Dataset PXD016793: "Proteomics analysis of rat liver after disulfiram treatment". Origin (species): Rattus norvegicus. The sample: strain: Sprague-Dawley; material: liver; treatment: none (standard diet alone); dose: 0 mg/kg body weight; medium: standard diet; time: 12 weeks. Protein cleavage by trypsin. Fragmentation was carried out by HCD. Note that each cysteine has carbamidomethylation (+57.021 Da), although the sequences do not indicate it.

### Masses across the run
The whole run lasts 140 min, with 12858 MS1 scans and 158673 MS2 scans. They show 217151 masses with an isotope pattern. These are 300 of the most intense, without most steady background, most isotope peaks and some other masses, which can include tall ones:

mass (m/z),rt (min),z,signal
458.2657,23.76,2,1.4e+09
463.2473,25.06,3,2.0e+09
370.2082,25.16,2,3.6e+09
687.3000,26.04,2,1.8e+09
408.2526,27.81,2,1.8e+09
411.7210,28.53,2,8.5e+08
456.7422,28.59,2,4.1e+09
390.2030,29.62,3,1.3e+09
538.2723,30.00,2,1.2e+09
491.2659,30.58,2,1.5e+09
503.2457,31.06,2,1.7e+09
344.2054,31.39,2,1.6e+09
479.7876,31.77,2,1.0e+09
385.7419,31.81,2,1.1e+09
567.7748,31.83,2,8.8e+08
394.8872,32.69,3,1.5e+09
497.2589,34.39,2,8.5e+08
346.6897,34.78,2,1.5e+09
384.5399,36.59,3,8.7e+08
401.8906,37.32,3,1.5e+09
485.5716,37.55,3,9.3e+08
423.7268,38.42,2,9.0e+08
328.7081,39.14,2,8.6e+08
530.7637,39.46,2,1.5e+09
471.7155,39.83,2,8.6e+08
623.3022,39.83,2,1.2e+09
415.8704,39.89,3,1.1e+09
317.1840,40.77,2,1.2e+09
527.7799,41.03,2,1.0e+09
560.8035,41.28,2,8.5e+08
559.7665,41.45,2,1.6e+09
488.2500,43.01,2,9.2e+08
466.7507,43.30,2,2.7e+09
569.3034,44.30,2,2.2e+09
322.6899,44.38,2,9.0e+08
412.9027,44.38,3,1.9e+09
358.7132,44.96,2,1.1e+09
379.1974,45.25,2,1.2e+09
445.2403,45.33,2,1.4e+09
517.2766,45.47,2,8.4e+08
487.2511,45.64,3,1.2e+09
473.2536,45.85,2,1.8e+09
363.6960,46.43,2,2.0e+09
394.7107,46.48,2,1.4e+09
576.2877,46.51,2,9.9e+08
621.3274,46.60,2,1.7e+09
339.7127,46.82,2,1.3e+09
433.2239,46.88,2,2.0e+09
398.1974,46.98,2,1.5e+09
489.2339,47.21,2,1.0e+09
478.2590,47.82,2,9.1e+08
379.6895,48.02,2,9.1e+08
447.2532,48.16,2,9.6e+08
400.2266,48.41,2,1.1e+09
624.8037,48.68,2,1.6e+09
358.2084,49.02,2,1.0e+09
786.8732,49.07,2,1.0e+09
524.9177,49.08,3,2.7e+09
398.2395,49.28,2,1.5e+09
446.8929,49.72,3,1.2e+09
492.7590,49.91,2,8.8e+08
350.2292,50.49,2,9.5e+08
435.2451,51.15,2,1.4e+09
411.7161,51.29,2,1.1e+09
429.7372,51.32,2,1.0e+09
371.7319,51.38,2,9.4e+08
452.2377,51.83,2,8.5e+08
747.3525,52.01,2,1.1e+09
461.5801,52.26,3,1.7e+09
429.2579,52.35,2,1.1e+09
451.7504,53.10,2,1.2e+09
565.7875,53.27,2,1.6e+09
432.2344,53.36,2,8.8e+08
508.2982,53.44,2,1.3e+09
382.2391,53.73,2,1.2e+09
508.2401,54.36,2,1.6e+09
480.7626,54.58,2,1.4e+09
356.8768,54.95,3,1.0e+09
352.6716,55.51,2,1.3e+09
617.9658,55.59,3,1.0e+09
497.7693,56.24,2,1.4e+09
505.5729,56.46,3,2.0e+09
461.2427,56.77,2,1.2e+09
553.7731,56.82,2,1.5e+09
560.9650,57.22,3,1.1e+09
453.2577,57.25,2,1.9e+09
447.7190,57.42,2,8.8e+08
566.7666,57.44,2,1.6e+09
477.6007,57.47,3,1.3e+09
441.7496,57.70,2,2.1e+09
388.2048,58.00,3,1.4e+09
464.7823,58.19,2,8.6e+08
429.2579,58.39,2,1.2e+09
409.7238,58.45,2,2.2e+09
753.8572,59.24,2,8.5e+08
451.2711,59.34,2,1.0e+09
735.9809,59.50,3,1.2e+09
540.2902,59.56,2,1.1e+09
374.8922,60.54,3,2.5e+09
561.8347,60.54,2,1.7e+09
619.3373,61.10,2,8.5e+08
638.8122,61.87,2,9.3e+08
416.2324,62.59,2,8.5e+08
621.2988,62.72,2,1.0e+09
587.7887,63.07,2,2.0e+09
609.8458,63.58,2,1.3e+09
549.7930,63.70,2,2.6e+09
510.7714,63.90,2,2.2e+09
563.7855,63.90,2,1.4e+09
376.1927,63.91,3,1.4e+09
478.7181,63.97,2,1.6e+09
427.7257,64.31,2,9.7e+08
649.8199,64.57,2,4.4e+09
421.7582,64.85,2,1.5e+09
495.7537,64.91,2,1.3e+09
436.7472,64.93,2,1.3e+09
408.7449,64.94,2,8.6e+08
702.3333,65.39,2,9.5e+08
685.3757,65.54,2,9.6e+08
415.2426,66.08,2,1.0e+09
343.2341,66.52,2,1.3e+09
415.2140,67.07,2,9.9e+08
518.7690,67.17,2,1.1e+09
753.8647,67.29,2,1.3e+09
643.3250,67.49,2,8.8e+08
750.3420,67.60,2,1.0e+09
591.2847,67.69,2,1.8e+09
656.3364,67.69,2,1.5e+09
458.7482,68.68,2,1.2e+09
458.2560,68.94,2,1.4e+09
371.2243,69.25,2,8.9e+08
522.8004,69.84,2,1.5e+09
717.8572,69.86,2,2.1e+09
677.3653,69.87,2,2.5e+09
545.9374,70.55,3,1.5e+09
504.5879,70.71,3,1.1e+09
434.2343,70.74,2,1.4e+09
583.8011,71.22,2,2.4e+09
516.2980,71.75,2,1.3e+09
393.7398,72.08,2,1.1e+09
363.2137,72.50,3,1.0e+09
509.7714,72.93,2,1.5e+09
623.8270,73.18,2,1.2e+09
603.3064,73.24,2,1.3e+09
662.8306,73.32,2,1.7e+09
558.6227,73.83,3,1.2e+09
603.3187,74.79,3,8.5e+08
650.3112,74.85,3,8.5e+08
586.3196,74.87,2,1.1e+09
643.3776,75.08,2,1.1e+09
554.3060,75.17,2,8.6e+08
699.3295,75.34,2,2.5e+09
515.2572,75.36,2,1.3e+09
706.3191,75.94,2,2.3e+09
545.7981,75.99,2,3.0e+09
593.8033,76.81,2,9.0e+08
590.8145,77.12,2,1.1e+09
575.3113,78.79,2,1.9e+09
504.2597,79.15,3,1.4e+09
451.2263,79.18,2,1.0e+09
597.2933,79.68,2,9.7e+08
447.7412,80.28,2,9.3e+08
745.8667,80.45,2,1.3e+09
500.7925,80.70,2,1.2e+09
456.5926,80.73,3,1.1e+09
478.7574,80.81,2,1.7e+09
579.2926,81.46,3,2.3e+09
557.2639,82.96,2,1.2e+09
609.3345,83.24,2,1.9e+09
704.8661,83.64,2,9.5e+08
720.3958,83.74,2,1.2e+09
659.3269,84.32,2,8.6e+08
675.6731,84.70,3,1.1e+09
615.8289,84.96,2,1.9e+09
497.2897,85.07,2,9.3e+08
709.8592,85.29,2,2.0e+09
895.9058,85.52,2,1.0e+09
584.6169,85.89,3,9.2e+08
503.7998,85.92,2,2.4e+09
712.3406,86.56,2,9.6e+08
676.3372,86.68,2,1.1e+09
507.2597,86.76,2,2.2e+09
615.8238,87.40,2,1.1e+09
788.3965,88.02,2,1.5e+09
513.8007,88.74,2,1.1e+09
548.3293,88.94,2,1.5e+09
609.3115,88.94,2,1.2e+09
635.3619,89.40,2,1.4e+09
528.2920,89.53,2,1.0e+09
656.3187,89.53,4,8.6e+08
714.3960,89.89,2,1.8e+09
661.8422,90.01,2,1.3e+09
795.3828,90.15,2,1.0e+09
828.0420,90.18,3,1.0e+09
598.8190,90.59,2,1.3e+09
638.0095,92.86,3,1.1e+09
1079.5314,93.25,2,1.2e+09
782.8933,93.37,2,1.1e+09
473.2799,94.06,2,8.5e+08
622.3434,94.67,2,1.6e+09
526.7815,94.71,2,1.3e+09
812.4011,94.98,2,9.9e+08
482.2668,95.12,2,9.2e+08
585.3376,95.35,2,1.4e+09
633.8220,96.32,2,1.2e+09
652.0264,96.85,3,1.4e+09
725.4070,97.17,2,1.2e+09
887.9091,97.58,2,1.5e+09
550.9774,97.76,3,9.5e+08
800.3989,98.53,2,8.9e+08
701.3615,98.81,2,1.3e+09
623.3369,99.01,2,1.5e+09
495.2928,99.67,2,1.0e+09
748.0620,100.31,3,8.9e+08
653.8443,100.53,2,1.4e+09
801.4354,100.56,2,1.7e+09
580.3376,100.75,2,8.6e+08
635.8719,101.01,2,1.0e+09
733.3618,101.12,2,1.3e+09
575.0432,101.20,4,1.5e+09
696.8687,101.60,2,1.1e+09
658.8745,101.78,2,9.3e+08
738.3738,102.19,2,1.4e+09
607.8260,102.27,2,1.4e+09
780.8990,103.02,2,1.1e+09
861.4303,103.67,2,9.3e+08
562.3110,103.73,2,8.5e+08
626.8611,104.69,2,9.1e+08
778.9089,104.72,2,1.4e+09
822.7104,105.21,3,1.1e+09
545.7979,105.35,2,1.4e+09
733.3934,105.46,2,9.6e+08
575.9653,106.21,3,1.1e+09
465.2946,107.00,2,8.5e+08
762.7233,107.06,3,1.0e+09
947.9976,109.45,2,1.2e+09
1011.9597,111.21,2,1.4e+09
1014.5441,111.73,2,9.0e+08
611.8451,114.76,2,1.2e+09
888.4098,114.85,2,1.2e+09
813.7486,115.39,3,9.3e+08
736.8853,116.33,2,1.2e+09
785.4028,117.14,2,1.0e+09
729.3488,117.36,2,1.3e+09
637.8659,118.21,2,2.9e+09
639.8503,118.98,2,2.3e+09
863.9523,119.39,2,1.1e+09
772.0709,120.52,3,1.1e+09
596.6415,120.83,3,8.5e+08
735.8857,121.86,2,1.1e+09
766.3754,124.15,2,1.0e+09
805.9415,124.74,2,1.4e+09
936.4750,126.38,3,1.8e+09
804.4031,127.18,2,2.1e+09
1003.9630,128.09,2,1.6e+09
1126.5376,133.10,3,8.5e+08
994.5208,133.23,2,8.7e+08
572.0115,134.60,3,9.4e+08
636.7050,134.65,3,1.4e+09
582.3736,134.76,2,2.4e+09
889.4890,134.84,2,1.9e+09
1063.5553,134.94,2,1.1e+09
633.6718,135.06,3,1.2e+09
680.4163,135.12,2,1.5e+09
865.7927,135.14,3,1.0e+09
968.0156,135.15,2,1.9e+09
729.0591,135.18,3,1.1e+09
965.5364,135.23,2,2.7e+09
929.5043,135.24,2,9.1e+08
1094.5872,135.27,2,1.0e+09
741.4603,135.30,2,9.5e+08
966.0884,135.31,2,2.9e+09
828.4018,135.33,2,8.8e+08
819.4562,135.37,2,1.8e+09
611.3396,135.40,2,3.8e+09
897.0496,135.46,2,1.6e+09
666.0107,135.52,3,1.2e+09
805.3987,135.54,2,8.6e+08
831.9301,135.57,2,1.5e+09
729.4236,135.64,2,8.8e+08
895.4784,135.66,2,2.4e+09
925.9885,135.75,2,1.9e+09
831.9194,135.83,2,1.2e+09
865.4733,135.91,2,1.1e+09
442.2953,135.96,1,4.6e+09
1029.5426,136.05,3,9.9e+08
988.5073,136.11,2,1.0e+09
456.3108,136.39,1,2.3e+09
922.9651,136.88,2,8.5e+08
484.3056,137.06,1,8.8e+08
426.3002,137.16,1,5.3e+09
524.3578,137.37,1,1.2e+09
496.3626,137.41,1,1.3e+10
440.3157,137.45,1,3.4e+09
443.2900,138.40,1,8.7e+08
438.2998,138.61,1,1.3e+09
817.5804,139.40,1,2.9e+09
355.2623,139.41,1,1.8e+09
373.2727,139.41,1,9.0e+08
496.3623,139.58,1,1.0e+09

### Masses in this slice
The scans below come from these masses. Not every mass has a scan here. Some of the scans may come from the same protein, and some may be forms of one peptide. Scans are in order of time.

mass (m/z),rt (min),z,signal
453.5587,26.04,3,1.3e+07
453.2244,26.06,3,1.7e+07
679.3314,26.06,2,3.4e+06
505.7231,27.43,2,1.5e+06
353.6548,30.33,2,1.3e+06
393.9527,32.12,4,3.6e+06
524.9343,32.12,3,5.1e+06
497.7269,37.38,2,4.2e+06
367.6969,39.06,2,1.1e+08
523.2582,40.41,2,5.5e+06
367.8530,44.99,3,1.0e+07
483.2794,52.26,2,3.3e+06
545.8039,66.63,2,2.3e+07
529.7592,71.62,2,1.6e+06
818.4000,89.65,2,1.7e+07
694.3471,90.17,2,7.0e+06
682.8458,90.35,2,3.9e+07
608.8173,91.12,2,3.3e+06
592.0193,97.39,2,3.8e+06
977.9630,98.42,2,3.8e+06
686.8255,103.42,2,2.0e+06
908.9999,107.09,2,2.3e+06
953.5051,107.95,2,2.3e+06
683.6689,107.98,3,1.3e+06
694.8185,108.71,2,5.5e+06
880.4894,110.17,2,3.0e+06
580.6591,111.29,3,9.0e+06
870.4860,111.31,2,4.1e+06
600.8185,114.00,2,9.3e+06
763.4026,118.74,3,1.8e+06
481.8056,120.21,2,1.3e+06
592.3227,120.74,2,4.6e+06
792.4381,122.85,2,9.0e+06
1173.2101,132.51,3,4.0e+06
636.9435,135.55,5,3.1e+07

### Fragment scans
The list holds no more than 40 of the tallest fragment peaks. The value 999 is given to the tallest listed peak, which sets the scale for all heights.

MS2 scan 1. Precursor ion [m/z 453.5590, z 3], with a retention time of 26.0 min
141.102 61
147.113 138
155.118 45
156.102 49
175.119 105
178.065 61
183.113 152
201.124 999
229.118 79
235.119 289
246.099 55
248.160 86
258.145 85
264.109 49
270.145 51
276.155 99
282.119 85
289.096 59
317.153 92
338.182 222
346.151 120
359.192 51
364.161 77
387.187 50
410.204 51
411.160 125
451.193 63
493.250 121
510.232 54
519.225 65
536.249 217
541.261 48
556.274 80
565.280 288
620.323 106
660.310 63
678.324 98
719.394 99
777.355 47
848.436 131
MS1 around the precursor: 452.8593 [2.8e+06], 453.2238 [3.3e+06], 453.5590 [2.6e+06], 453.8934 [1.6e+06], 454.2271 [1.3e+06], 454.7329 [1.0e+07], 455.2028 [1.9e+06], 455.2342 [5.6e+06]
Explained peaks:
147.113 y1
201.124 a2
229.118 b2
258.145 a3
264.109 int GSH-H2O
276.155 y2
282.119 int GSH
387.187 y3-H2O
411.160 int GSHE
493.250 y8++
510.232 b5
556.274 y10-H2O++
565.280 y10++
620.323 y5
719.394 y6
848.436 y7
What it could be:
#1 DLGSHEVSKEEK via the M+1 peak [99%]
Protein: von Willebrand factor A domain-containing protein 5A (Vwa5a, Q75WE7)

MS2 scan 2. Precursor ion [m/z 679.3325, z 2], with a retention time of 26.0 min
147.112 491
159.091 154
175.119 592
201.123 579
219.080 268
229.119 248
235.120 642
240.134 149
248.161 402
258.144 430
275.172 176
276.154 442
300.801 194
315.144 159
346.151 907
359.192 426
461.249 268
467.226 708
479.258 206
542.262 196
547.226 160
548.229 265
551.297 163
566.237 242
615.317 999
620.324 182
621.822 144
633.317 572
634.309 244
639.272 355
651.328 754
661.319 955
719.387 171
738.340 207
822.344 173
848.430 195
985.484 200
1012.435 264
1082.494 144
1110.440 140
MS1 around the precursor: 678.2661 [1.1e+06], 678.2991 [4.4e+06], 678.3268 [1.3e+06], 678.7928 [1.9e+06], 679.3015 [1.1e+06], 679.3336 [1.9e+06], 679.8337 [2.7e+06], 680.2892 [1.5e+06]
Explained peaks:
147.112 y1
201.123 a2
229.119 b2
258.144 a3
276.154 y2
620.324 y5
621.822 y11++
639.272 b6
719.387 y6
738.340 b7
848.430 y7
985.484 y8
1082.494 b10
What it could be:
#1 DLGSHEVSKEEK [99%]
Protein: von Willebrand factor A domain-containing protein 5A (Vwa5a, Q75WE7)

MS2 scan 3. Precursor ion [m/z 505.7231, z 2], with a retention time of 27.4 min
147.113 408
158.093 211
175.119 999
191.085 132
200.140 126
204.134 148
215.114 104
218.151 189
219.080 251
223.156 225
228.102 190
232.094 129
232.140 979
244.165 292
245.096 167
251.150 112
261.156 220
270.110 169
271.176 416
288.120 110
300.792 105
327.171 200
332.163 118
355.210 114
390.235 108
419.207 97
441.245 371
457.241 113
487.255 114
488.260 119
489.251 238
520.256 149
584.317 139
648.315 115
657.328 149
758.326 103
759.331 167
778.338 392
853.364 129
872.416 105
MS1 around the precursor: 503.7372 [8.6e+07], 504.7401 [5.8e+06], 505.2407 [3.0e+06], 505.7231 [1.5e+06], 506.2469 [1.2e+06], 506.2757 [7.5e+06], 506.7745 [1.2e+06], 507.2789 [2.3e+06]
Explained peaks:
158.093 y1-NH3
175.119 y1
232.094 b3
355.210 y3-CH4SO
419.207 y3
520.256 y4
584.317 y5-CH4SO
648.315 y5
What it could be:
#1 SGSMQTPM[Oxidation]R [99%]
Protein: von Willebrand factor A domain-containing protein 5A (Vwa5a, Q75WE7)

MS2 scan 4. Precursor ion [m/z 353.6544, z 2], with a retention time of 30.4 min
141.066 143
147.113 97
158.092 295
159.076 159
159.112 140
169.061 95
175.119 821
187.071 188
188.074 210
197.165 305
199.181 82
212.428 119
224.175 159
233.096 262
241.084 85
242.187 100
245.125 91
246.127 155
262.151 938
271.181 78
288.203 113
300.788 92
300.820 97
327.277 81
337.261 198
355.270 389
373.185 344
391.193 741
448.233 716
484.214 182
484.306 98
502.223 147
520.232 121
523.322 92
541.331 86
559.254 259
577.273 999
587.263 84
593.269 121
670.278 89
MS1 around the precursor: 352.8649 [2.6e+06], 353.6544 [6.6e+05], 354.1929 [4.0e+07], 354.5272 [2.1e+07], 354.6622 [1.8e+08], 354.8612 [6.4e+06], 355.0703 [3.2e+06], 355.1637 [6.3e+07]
Explained peaks:
147.113 y1
159.076 a2
169.061 b2-H2O
187.071 b2
502.223 y6-H2O
520.232 y6
What it could be:
#1 ADGGDGSK [85%]
#2 something else [15%]
Protein: Coiled-coil domain-containing protein 127 (Ccdc127, Q6PEB9)

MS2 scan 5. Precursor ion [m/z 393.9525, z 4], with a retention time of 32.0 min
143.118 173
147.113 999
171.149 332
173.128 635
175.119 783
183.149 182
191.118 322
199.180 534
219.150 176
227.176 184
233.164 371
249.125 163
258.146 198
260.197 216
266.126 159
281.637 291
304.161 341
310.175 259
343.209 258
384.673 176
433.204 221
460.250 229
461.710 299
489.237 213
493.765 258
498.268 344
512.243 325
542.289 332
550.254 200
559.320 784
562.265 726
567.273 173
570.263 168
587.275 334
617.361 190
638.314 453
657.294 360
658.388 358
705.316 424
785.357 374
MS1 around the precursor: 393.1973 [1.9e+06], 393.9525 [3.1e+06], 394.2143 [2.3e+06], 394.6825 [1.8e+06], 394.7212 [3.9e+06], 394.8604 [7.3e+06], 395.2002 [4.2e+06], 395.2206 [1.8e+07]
Explained peaks:
171.149 a2
175.119 y1
304.161 y2
489.237 y4
705.316 y6
What it could be:
#1 VVGPHQLHSEANER [90%]
Protein: Uncharacterized protein RGD1309188_predicted (Timm29, A6JNT6)

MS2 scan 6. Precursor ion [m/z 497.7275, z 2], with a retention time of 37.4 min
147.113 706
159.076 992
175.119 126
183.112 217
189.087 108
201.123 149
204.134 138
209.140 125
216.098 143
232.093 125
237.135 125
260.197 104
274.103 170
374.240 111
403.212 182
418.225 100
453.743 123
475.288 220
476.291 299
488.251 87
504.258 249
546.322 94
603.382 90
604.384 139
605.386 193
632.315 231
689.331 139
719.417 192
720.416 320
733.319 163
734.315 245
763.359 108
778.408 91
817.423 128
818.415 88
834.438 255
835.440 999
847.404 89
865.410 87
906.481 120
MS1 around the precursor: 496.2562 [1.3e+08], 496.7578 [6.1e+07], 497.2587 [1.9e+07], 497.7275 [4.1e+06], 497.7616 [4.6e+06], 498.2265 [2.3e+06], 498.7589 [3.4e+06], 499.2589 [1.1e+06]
Against scan 3, the neutral mass is about 15.99 Da lighter. Recurring here: that scan's b3 and y1. Shifted by that mass: that scan's y3 to 403.212, y4 to 504.258, y5 to 632.315.
Explained peaks:
175.119 y1
232.093 b3
403.212 y3
504.258 y4
632.315 y5
763.359 y6
What it could be:
#1 SGSMQTPMR [90%]
Protein: von Willebrand factor A domain-containing protein 5A (Vwa5a, Q75WE7)

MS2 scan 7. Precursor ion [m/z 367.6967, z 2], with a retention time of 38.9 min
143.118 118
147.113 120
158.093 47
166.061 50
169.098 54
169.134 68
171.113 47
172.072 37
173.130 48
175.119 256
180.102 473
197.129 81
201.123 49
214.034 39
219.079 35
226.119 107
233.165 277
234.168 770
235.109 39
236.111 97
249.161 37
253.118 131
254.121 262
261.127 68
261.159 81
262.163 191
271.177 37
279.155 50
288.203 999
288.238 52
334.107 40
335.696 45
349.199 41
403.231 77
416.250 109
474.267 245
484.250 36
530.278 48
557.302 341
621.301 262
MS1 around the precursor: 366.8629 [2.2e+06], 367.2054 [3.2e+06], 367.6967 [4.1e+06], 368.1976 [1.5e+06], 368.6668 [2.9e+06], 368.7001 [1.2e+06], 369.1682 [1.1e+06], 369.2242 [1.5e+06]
Explained peaks:
147.113 y1
197.129 b2-CH4SO
261.127 b2
261.159 y3
335.696 p-CH4SO++
474.267 y6
557.302 y7-CH4SO
621.301 y7
What it could be:
#1 LM[Oxidation]VGGGGK [55%]
#2 something else [45%]
Protein: Activating transcription factor 6 beta (Atf6b, F7ERH6), if the peptide is right

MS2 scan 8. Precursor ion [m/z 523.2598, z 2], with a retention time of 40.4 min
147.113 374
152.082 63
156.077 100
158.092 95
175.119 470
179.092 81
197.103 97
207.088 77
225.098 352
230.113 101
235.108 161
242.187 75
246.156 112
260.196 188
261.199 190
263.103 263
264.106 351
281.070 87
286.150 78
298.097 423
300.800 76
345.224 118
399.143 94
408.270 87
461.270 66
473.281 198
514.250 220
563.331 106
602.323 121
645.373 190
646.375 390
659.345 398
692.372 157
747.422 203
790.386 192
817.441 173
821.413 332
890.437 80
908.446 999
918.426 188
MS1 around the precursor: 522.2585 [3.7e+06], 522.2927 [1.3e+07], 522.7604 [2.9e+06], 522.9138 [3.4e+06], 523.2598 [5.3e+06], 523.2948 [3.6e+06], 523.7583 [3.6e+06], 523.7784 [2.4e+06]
Explained peaks:
158.092 y1-NH3
175.119 y1
197.103 a2
207.088 b2-H2O
225.098 b2
286.150 y2-NH3
514.250 p-H2O++
563.331 y4
692.372 y5
821.413 y6
890.437 y7-H2O
908.446 y7
What it could be:
#1 HSEEFLQR [90%]
Protein: Uncharacterized protein RGD1309188_predicted (Timm29, A6JNT6)

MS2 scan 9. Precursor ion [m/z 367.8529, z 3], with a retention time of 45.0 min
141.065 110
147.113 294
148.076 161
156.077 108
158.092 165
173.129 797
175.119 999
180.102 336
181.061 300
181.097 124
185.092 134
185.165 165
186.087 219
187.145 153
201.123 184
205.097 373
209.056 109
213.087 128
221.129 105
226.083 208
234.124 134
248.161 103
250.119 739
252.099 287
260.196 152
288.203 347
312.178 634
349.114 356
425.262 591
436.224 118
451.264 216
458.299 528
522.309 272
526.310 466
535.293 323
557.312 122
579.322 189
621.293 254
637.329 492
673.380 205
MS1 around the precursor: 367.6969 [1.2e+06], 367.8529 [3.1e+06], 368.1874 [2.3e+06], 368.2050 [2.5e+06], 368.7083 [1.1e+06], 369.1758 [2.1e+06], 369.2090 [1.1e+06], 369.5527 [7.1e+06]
Explained peaks:
158.092 y1-NH3
175.119 y1
226.083 b2-H2O
312.178 y2
425.262 y3
526.310 y4
673.380 y5
What it could be:
#1 ENANFTIHR [99%]
Protein: von Willebrand factor A domain-containing protein 5A (Vwa5a, Q75WE7)

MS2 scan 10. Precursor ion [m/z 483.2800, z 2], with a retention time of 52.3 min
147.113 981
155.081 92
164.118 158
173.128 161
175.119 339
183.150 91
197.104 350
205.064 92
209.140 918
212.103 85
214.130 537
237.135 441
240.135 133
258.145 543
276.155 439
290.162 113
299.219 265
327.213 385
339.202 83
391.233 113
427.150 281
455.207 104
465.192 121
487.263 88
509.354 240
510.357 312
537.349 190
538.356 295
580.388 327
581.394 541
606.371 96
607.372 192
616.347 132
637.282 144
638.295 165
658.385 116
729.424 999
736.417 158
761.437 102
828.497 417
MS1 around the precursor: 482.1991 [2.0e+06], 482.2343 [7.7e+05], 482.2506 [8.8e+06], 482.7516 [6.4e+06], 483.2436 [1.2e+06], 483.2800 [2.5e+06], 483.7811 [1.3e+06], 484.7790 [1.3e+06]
Explained peaks:
175.119 y1
209.140 a2
237.135 b2
290.162 b3-H2O
658.385 y5
729.424 y6
828.497 y7
What it could be:
#1 HVALQLER [98%]
Protein: Splicing regulator ARVCF (Arvcf, B4F7F3)

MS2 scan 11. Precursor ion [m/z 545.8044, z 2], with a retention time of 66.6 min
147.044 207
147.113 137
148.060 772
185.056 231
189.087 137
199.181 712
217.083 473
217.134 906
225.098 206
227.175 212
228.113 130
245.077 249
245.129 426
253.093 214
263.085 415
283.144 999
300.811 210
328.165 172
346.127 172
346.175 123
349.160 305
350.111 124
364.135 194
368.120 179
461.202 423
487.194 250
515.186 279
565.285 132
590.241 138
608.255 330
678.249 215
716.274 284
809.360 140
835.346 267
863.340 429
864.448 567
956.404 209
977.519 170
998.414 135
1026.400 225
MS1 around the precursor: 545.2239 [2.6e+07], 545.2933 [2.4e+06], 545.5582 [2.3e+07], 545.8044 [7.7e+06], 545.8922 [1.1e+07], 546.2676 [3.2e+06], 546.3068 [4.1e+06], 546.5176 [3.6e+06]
Explained peaks:
147.113 y1
199.181 a2
227.175 b2
864.448 y8
977.519 y9
What it could be:
#1 ILGTTLEDTK [90%]
Protein: von Willebrand factor A domain-containing protein 5A (Vwa5a, Q75WE7)

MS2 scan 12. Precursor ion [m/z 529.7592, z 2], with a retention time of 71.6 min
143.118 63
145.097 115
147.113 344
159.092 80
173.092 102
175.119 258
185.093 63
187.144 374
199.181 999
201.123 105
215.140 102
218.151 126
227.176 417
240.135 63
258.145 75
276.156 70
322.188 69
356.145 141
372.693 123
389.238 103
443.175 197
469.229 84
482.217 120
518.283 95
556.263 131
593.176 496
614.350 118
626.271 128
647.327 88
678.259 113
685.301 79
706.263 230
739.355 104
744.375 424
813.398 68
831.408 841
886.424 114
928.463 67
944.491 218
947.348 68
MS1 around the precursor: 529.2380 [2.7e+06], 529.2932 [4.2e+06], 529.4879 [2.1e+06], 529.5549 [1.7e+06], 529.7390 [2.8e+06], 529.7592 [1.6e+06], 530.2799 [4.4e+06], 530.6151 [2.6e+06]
Explained peaks:
145.097 a2
173.092 b2
175.119 y1
626.271 y4
739.355 y5
886.424 y6
What it could be:
#1 TAFLQYCR [90%]
Protein: Nuclear pore complex protein Nup133 (Nup133, D3Z8B2)
Likely co-fragmented peptide: ILSPEEIEK/2 at m/z 529.29, with y1 147.113, b2 227.176, y2 276.156, y3 389.238, y4 518.283, y5 647.327, y6 744.375, y7 831.408, y8 944.491

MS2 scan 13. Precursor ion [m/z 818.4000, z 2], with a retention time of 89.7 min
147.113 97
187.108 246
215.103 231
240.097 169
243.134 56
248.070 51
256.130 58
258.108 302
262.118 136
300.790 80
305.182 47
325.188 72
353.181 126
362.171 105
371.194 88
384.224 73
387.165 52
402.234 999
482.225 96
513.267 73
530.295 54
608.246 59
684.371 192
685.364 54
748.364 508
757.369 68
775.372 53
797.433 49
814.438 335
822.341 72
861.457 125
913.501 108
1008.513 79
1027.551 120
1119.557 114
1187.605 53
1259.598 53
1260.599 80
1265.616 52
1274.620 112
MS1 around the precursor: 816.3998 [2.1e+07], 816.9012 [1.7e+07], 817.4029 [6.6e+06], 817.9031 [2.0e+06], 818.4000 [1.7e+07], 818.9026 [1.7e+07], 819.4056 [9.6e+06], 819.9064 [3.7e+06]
Explained peaks:
147.113 y1
187.108 a2
215.103 b2
248.070 int SC
256.130 int PGT
305.182 y3
362.171 b3
384.224 y4-H2O
402.234 y4
513.267 y5-NH3
530.295 y5
814.438 y8
822.341 b7
913.501 y9
1027.551 y10
1274.620 y12
What it could be:
#1 DVFSCNVGNLQPGTK [90%]
Protein: von Willebrand factor A domain-containing protein 5A (Vwa5a, Q75WE7)
Likely co-fragmented peptide: EQIEQFIPQM[Oxidation]TAGK/2 at m/z 818.40, with b2 258.108, b3 371.194, y7 748.364, y9 1008.513, b10 1260.599, y11 1265.616

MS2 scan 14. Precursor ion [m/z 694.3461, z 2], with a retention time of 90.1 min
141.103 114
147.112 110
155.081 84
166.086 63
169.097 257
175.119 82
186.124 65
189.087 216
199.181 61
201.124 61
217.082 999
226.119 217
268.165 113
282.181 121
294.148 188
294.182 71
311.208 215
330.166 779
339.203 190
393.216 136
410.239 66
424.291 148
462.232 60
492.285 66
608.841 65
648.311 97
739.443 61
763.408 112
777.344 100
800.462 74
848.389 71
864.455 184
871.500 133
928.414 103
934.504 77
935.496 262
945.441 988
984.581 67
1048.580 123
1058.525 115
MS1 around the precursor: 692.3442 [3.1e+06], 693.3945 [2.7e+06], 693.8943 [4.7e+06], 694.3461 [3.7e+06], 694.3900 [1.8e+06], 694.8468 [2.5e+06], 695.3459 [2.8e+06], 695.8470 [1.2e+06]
Explained peaks:
141.103 int PA-CO
147.112 y1
169.097 int PA
189.087 a2
217.082 b2
282.181 int LPA
330.166 b3
462.232 y4
648.311 y5
777.344 y6
848.389 y7
928.414 y8-NH3
945.441 y8
1058.525 y9
What it could be:
#1 SELLPAEWNSNK [99%]
Protein: Proteasome inhibitor PI31 subunit (Psmf1, Q5XIU5)
Likely co-fragmented peptide: LGPALATGNVVVM[Oxidation]K/2 at m/z 693.40, with b3 268.165, y2 294.148, b4 339.203, y3 393.216, y4 492.285, y9 934.504

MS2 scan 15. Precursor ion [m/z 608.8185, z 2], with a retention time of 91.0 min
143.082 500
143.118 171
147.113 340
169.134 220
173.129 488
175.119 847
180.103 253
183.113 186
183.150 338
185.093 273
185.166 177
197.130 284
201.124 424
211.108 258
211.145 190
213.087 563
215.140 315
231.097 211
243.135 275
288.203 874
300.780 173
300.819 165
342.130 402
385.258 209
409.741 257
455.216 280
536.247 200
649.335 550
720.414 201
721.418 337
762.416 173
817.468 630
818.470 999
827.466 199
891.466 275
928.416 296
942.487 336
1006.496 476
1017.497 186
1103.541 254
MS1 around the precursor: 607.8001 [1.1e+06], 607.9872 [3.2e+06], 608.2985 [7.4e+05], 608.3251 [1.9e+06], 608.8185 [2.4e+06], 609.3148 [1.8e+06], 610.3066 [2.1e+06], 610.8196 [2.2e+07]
Explained peaks:
175.119 y1
183.150 a2
211.145 b2
342.130 int PDE
455.216 b4
536.247 y4
649.335 y5
762.416 y6
827.466 y7-CH4SO
891.466 y7
942.487 y8-CH4SO
1006.496 y8
1103.541 y9
What it could be:
#1 IPDEIIDM[Oxidation]VR [99%]
Protein: U6 snRNA-associated Sm-like protein LSm4 (Lsm4, A0A8I6APJ0)

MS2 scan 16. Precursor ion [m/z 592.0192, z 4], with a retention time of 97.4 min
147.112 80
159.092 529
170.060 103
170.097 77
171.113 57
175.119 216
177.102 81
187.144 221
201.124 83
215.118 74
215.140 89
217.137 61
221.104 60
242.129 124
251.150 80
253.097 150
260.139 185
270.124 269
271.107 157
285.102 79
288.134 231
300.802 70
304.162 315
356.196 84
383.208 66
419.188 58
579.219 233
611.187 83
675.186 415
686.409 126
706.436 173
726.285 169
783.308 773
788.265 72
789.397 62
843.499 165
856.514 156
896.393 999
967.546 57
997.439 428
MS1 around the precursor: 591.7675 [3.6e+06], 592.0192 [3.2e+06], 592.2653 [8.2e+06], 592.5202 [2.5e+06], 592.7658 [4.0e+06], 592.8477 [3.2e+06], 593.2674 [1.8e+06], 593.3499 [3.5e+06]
Explained peaks:
175.119 y1
221.104 b2-CH4SO
285.102 b2
611.187 b5-CH4SO
675.186 b5
706.436 y6
788.265 b6
843.499 y7
What it could be:
#1 M[Oxidation]HDCDINDDEFLHLPAHLR via the M+1 peak [85%]
#2 something else [15%]
Protein: Uncharacterized protein RGD1309188_predicted (Timm29, A6JNT6)

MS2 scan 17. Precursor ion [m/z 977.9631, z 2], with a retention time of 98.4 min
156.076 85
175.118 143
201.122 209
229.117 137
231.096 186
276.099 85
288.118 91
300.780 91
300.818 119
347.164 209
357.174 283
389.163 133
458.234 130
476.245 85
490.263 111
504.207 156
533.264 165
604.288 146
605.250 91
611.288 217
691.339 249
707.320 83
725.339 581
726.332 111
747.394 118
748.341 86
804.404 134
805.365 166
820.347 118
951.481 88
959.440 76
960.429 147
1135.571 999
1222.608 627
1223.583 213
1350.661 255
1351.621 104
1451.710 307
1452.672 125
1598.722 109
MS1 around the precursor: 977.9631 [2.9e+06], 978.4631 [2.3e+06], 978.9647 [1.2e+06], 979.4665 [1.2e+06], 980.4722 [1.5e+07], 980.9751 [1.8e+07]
Explained peaks:
175.118 y1
201.122 a2
229.117 b2
276.099 int QM[Oxidation]
347.164 y3
357.174 b3
476.245 y9++
504.207 b4
533.264 y5
605.250 b5
691.339 y7
804.404 y8
820.347 b7
951.481 y9
1135.571 y11
1222.608 y12
1350.661 y13
1351.621 b12
1451.710 y14
1598.722 y15
What it could be:
#1 DIQM[Oxidation]TQSPSFLSASVGDR [99%]
Protein: Ig-like domain-containing protein (A0ABK0LK32)

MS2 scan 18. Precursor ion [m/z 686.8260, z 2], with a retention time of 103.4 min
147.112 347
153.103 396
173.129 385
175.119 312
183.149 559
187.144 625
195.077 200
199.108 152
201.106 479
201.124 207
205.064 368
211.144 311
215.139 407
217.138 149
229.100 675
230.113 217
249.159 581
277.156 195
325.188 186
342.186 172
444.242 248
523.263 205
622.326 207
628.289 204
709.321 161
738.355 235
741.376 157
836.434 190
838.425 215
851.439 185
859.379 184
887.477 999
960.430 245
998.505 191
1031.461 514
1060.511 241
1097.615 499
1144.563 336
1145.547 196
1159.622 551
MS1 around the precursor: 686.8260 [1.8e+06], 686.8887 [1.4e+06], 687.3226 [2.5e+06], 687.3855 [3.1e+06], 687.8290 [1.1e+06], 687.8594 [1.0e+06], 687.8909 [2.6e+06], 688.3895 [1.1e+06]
Explained peaks:
175.119 y1
201.106 a2
229.100 b2
342.186 b3
859.379 y7
960.430 y8
1031.461 y9
1144.563 y10
What it could be:
#1 PMIATSTSMFMR [90%]
Protein: von Willebrand factor A domain-containing protein 5A (Vwa5a, Q75WE7)

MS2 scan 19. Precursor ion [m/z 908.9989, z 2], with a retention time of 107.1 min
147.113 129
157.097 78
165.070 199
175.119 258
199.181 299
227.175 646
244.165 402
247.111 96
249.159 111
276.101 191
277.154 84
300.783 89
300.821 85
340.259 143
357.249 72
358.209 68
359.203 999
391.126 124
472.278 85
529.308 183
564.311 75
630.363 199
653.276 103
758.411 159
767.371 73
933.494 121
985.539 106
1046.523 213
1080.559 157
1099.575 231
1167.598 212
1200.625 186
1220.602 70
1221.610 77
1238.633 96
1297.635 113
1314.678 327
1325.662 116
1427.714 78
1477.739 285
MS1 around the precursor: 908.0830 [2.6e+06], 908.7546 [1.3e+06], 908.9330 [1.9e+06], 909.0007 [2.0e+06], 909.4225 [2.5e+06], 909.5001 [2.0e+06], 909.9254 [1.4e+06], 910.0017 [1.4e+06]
Explained peaks:
175.119 y1
199.181 a2
227.175 b2
249.159 int IY-CO
277.154 int IY
340.259 b3
359.203 y3
529.308 y5
630.363 y6
758.411 y7
985.539 y9
1099.575 y10
1200.625 y11
1297.635 y12-NH3
1314.678 y12
1477.739 y13
What it could be:
#1 LLIYNTNNLQTGIPSR [99%]
Protein: Ig-like domain-containing protein (A0ABK0LK32)

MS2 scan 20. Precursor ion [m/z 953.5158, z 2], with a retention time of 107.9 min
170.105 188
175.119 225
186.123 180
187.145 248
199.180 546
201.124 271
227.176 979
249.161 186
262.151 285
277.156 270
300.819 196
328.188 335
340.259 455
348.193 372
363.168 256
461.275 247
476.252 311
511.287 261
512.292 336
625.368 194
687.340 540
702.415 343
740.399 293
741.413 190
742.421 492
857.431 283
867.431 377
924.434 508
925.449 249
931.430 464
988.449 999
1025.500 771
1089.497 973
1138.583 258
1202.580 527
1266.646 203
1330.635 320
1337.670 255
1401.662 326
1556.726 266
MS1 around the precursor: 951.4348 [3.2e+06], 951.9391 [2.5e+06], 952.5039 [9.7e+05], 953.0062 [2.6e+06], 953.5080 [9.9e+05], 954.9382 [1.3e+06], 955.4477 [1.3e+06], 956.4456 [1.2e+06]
Explained peaks:
175.119 y1
199.180 a2
227.176 b2
249.161 int IY-CO
262.151 y2
277.156 int IY
340.259 b3
348.193 int IYA
363.168 int YAQ
461.275 int IIYA
476.252 int IYAQ
687.340 y6
702.415 b6
867.431 y8-CH4SO
931.430 y8
988.449 y9
1025.500 y10-CH4SO
1089.497 y10
1138.583 y11-CH4SO
1202.580 y11
1266.646 y12-CH4SO
1330.635 y12
1337.670 y13-CH4SO
1401.662 y13
What it could be:
#1 LIIYAQLTGPM[Oxidation]PQAESR via the M+2 peak [85%]
#2 something else [15%]
Protein: von Willebrand factor A domain-containing protein 5A (Vwa5a, Q75WE7)

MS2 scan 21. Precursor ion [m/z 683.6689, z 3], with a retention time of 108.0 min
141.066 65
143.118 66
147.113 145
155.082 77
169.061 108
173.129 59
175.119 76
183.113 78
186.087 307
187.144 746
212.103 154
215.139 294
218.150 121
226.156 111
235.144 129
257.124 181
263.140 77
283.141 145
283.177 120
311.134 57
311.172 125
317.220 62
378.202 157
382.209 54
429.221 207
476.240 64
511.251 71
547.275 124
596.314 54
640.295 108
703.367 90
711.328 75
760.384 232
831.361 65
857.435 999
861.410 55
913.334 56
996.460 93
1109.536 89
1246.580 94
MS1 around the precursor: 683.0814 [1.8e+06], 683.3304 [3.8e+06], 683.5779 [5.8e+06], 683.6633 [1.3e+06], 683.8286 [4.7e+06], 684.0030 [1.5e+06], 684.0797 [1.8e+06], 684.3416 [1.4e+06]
Explained peaks:
147.113 y1
169.061 b2-NH3
186.087 b2
257.124 b3
311.134 b4-NH3
317.220 y3
861.410 y14++
996.460 y8
1109.536 y9
1246.580 y10
What it could be:
#1 ANAAAYLQHLCFENEGIK [90%]
Protein: Splicing regulator ARVCF (Arvcf, B4F7F3)

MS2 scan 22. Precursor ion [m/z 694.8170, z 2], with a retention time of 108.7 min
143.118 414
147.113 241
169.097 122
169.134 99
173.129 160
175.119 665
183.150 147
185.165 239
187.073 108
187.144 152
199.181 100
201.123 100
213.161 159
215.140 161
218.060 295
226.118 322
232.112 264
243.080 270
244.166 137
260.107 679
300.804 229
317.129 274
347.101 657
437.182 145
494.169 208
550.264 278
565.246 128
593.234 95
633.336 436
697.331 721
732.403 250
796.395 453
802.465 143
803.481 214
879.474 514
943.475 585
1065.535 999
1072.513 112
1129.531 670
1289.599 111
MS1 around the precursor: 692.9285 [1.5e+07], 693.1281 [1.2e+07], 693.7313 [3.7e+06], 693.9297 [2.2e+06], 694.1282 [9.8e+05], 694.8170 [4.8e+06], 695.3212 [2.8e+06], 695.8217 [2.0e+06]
Explained peaks:
175.119 y1
187.073 int GE
218.060 int CG
232.112 a2
260.107 b2
317.129 b3
347.101 int CGE
437.182 y3
494.169 int CGEF
550.264 y4
565.246 a5
593.234 b5
633.336 y5-CH4SO
697.331 y5
732.403 y6-CH4SO
796.395 y6
879.474 y7-CH4SO
943.475 y7
1065.535 y9-CH4SO
1072.513 y8
1129.531 y9
What it could be:
#1 VCGEFVFLM[Oxidation]DR [90%]
Protein: von Willebrand factor A domain-containing protein 5A (Vwa5a, Q75WE7)

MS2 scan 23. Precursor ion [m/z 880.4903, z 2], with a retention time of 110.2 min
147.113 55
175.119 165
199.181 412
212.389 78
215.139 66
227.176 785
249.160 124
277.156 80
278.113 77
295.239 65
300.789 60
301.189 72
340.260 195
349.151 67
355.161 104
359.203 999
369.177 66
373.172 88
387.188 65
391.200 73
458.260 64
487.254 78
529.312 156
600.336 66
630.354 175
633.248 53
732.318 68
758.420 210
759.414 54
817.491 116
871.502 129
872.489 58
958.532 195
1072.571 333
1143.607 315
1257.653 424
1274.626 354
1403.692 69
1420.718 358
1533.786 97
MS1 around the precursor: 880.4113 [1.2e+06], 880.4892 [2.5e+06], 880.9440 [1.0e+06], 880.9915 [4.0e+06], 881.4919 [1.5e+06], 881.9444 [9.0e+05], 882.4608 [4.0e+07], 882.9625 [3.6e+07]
Explained peaks:
175.119 y1
199.181 a2
227.176 b2
249.160 int IY-CO
277.156 int IY
278.113 int YN
340.260 b3
349.151 int YNA
359.203 y3
391.200 int IYN
529.312 y5
600.336 b5-NH3
630.354 y6
758.420 y7
871.502 y8
958.532 y9
1072.571 y10
1143.607 y11
1257.653 y12
1403.692 y13-NH3
1420.718 y13
1533.786 y14
What it could be:
#1 LLIYNANSLQTGIPSR [99%]
Protein: a variant or close relative of Ig-like domain-containing protein (A0ABK0LK32)
Likely co-fragmented peptide: VGDTIPSVEVFEGEPGK/2 at m/z 880.44, with y1 147.113, y3 301.189, b4 373.172, y5 487.254, y12 1274.626

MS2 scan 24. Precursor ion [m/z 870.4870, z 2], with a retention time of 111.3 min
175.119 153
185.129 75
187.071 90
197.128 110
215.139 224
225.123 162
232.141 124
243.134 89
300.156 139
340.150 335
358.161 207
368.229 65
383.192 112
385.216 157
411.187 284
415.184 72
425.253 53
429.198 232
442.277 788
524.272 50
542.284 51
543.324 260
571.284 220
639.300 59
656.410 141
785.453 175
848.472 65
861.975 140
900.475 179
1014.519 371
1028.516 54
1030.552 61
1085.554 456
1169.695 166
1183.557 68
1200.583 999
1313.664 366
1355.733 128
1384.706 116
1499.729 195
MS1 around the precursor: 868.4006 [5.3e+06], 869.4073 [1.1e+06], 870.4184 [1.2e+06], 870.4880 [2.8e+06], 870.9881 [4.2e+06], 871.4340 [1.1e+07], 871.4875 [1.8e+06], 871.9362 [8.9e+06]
Explained peaks:
175.119 y1
368.229 y3-NH3
385.216 b3
571.284 b5
861.975 p-NH3++
1028.516 b10
1169.695 y11
1355.733 b13
What it could be:
#1 RLDADLGGTEILTPLR [90%]
Protein: von Willebrand factor A domain-containing protein 5A (Vwa5a, Q75WE7)

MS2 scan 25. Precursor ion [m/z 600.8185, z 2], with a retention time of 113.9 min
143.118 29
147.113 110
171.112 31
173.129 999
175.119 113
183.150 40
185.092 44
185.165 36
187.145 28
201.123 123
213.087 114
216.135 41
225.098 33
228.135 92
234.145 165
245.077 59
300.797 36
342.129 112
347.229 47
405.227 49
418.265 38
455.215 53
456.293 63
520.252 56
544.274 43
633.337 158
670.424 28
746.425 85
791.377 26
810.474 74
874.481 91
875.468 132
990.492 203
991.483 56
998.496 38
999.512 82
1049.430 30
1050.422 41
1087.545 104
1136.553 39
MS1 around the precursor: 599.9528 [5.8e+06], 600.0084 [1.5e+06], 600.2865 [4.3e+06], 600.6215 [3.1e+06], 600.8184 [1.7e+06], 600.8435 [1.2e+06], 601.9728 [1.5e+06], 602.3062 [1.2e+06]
Compared with scan 15, this peptide measures about 16.00 Da lighter. The peaks in common include that scan's b4 and y1. Moved by the same mass: scan 15's y4 to 520.252, y5 to 633.337, y6 to 746.425, y7 to 875.468, y8 to 990.492.
Explained peaks:
175.119 y1
183.150 a2
342.129 int PDE
405.227 y3
455.215 b4
520.252 y4
544.274 y9++
633.337 y5
746.425 y6
875.468 y7
990.492 y8
1087.545 y9
What it could be:
#1 IPDEIIDMVR [99%]
Protein: U6 snRNA-associated Sm-like protein LSm4 (Lsm4, A0A8I6APJ0)

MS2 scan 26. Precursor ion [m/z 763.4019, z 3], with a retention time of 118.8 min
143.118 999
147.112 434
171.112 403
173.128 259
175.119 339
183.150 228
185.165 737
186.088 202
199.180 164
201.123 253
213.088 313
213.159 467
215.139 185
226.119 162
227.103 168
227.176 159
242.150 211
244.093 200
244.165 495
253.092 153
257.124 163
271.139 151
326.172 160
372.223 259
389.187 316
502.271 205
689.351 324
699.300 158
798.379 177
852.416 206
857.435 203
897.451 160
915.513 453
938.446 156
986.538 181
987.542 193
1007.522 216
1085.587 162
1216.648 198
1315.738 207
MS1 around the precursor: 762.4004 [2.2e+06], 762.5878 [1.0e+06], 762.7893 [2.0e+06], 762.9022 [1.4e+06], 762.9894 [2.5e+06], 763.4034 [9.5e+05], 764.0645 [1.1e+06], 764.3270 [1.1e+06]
Explained peaks: -
What it could be: unassigned

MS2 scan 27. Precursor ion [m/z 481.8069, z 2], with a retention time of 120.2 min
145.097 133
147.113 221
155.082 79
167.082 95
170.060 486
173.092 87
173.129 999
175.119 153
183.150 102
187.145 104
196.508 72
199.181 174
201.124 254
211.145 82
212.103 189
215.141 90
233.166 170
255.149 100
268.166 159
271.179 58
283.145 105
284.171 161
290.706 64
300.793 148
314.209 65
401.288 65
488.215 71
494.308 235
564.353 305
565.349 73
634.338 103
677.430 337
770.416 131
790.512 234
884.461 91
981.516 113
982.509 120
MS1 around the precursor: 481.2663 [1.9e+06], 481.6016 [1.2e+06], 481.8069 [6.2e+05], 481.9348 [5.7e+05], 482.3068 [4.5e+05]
Explained peaks:
145.097 a2
155.082 b2-H2O
173.092 b2
175.119 y1
268.166 b3-H2O
271.179 y2-NH3
401.288 y3
564.353 y4
677.430 y5
790.512 y6
What it could be:
#1 ATLLYLLR [99%]
Protein: Rho GTPase activating protein 45 (Arhgap45, A0ABK0L8V3)

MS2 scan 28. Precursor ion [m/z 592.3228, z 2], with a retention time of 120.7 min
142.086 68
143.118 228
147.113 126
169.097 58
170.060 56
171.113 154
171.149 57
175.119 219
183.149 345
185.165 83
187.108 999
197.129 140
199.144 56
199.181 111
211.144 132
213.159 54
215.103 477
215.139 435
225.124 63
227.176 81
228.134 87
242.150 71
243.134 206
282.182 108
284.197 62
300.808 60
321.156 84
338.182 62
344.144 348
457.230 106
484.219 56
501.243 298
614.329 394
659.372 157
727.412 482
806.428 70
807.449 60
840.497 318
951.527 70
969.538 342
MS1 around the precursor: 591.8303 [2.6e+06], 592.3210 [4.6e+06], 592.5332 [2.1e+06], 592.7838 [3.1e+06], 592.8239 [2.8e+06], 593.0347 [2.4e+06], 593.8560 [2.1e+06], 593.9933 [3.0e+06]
Explained peaks:
175.119 y1
187.108 a2
199.181 int LL-CO
215.103 b2
215.139 int EL-CO
225.124 int EL-H2O
227.176 int LL
243.134 int EL
321.156 y2-NH3
338.182 y2
344.144 b3
457.230 b4
484.219 y3-NH3
501.243 y3
614.329 y4
727.412 y5
840.497 y6
951.527 y7-H2O
969.538 y7
What it could be:
#1 DVELLIYYR [99%]
Protein: von Willebrand factor A domain-containing protein 5A (Vwa5a, Q75WE7)

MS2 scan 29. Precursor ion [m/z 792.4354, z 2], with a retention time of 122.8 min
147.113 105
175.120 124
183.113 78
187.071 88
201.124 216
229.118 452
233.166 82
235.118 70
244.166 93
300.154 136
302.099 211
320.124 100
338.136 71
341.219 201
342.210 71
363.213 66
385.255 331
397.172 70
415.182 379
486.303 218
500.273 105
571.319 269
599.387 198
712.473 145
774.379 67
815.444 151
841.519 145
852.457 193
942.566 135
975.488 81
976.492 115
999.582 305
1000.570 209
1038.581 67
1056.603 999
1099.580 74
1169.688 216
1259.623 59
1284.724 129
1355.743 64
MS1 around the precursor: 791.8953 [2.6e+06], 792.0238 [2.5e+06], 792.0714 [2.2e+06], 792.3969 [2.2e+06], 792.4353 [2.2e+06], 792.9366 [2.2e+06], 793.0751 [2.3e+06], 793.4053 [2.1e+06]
Against scan 24, this peptide measures about 156.10 Da lighter. The peaks in common include scan 24's y1 and y11. Moved by the same mass: that scan's b3 to 229.118 (b2 here), b5 to 415.182 (b4 here).
Explained peaks:
175.120 y1
187.071 int DA
201.124 a2
229.118 b2
300.154 b3
302.099 int DAD
385.255 y3
397.172 b4-H2O
415.182 b4
486.303 y4
599.387 y5
712.473 y6
841.519 y7
942.566 y8
999.582 y9
1056.603 y10
1169.688 y11
1284.724 y12
1355.743 y13
What it could be:
#1 LDADLGGTEILTPLR [99%]
Protein: von Willebrand factor A domain-containing protein 5A (Vwa5a, Q75WE7)

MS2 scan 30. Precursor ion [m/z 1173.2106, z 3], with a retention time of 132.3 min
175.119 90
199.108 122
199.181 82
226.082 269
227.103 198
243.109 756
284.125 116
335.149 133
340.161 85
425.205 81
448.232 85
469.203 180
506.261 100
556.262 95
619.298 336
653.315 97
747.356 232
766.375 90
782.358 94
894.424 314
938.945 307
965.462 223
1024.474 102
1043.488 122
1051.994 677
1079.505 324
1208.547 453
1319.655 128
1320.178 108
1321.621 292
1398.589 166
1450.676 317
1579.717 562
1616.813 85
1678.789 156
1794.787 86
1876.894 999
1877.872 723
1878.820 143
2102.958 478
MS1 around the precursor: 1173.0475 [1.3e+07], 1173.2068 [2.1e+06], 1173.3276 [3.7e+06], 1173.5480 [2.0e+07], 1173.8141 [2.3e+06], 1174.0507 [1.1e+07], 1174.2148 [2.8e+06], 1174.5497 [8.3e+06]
Explained peaks: -
What it could be: no reliable match

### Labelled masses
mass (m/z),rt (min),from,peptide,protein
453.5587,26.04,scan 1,DLGSHEVSKEEK via the M+1 peak,Vwa5a
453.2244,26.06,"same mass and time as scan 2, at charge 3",DLGSHEVSKEEK,Vwa5a
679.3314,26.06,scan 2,DLGSHEVSKEEK,Vwa5a
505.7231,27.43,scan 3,SGSMQTPM[Oxidation]R,Vwa5a
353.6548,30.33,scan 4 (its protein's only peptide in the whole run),ADGGDGSK,Ccdc127 (rests on one peptide)
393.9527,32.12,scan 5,VVGPHQLHSEANER,Timm29
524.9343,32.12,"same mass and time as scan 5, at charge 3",VVGPHQLHSEANER,Timm29
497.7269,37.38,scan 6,SGSMQTPMR,Vwa5a
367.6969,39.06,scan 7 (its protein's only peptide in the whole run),LM[Oxidation]VGGGGK (uncertain),"Atf6b, if the peptide is right (rests on one peptide)"
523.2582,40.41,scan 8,HSEEFLQR,Timm29
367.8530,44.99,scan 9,ENANFTIHR,Vwa5a
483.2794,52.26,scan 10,HVALQLER,Arvcf
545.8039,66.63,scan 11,ILGTTLEDTK,Vwa5a
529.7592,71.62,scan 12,TAFLQYCR,Nup133
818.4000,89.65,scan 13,DVFSCNVGNLQPGTK,Vwa5a
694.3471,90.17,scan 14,SELLPAEWNSNK,Psmf1
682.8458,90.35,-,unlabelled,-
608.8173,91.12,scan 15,IPDEIIDM[Oxidation]VR,Lsm4
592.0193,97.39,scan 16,M[Oxidation]HDCDINDDEFLHLPAHLR via the M+1 peak,Timm29
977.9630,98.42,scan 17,DIQM[Oxidation]TQSPSFLSASVGDR,Ig-like domain-containing protein (A0ABK0LK32)
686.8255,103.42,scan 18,PMIATSTSMFMR,Vwa5a
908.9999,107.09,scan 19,LLIYNTNNLQTGIPSR,Ig-like domain-containing protein (A0ABK0LK32)
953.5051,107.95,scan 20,LIIYAQLTGPM[Oxidation]PQAESR via the M+2 peak,Vwa5a
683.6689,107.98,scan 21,ANAAAYLQHLCFENEGIK,Arvcf
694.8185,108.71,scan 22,VCGEFVFLM[Oxidation]DR,Vwa5a
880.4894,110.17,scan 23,LLIYNANSLQTGIPSR,a variant or close relative of Ig-like domain-containing protein (A0ABK0LK32)
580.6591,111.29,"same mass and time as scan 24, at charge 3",RLDADLGGTEILTPLR,Vwa5a
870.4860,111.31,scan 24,RLDADLGGTEILTPLR,Vwa5a
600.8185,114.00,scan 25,IPDEIIDMVR,Lsm4
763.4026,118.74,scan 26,unlabelled,-
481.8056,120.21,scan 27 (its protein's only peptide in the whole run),ATLLYLLR,Arhgap45 (rests on one peptide)
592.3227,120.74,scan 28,DVELLIYYR,Vwa5a
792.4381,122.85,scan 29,LDADLGGTEILTPLR,Vwa5a
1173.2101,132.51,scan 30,unlabelled,-
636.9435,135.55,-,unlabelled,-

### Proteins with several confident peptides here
- Scans 1, 2, 3, 6, 9, 11, 13, 18, 20, 22, 24, 28 and 29: 11 peptides of von Willebrand factor A domain-containing protein 5A (Vwa5a, Q75WE7). These scans cover residues 108-122, 227-235, 278-297, 359-374, 497-513, 539-547, 558-569, 611-622 and 713-722 of its 822 residues.
- Scans 5, 8 and 16: 3 peptides of Uncharacterized protein RGD1309188_predicted (Timm29, A6JNT6). These scans cover residues 112-119 and 186-218 of its 267 residues.
- Scans 10 and 21: 2 peptides of Splicing regulator ARVCF (Arvcf, B4F7F3). These scans cover residues 36-43 and 377-394 of its 973 residues.
- Scans 17, 19 and 23: 3 peptides of Ig-like domain-containing protein (A0ABK0LK32) or of its close relatives.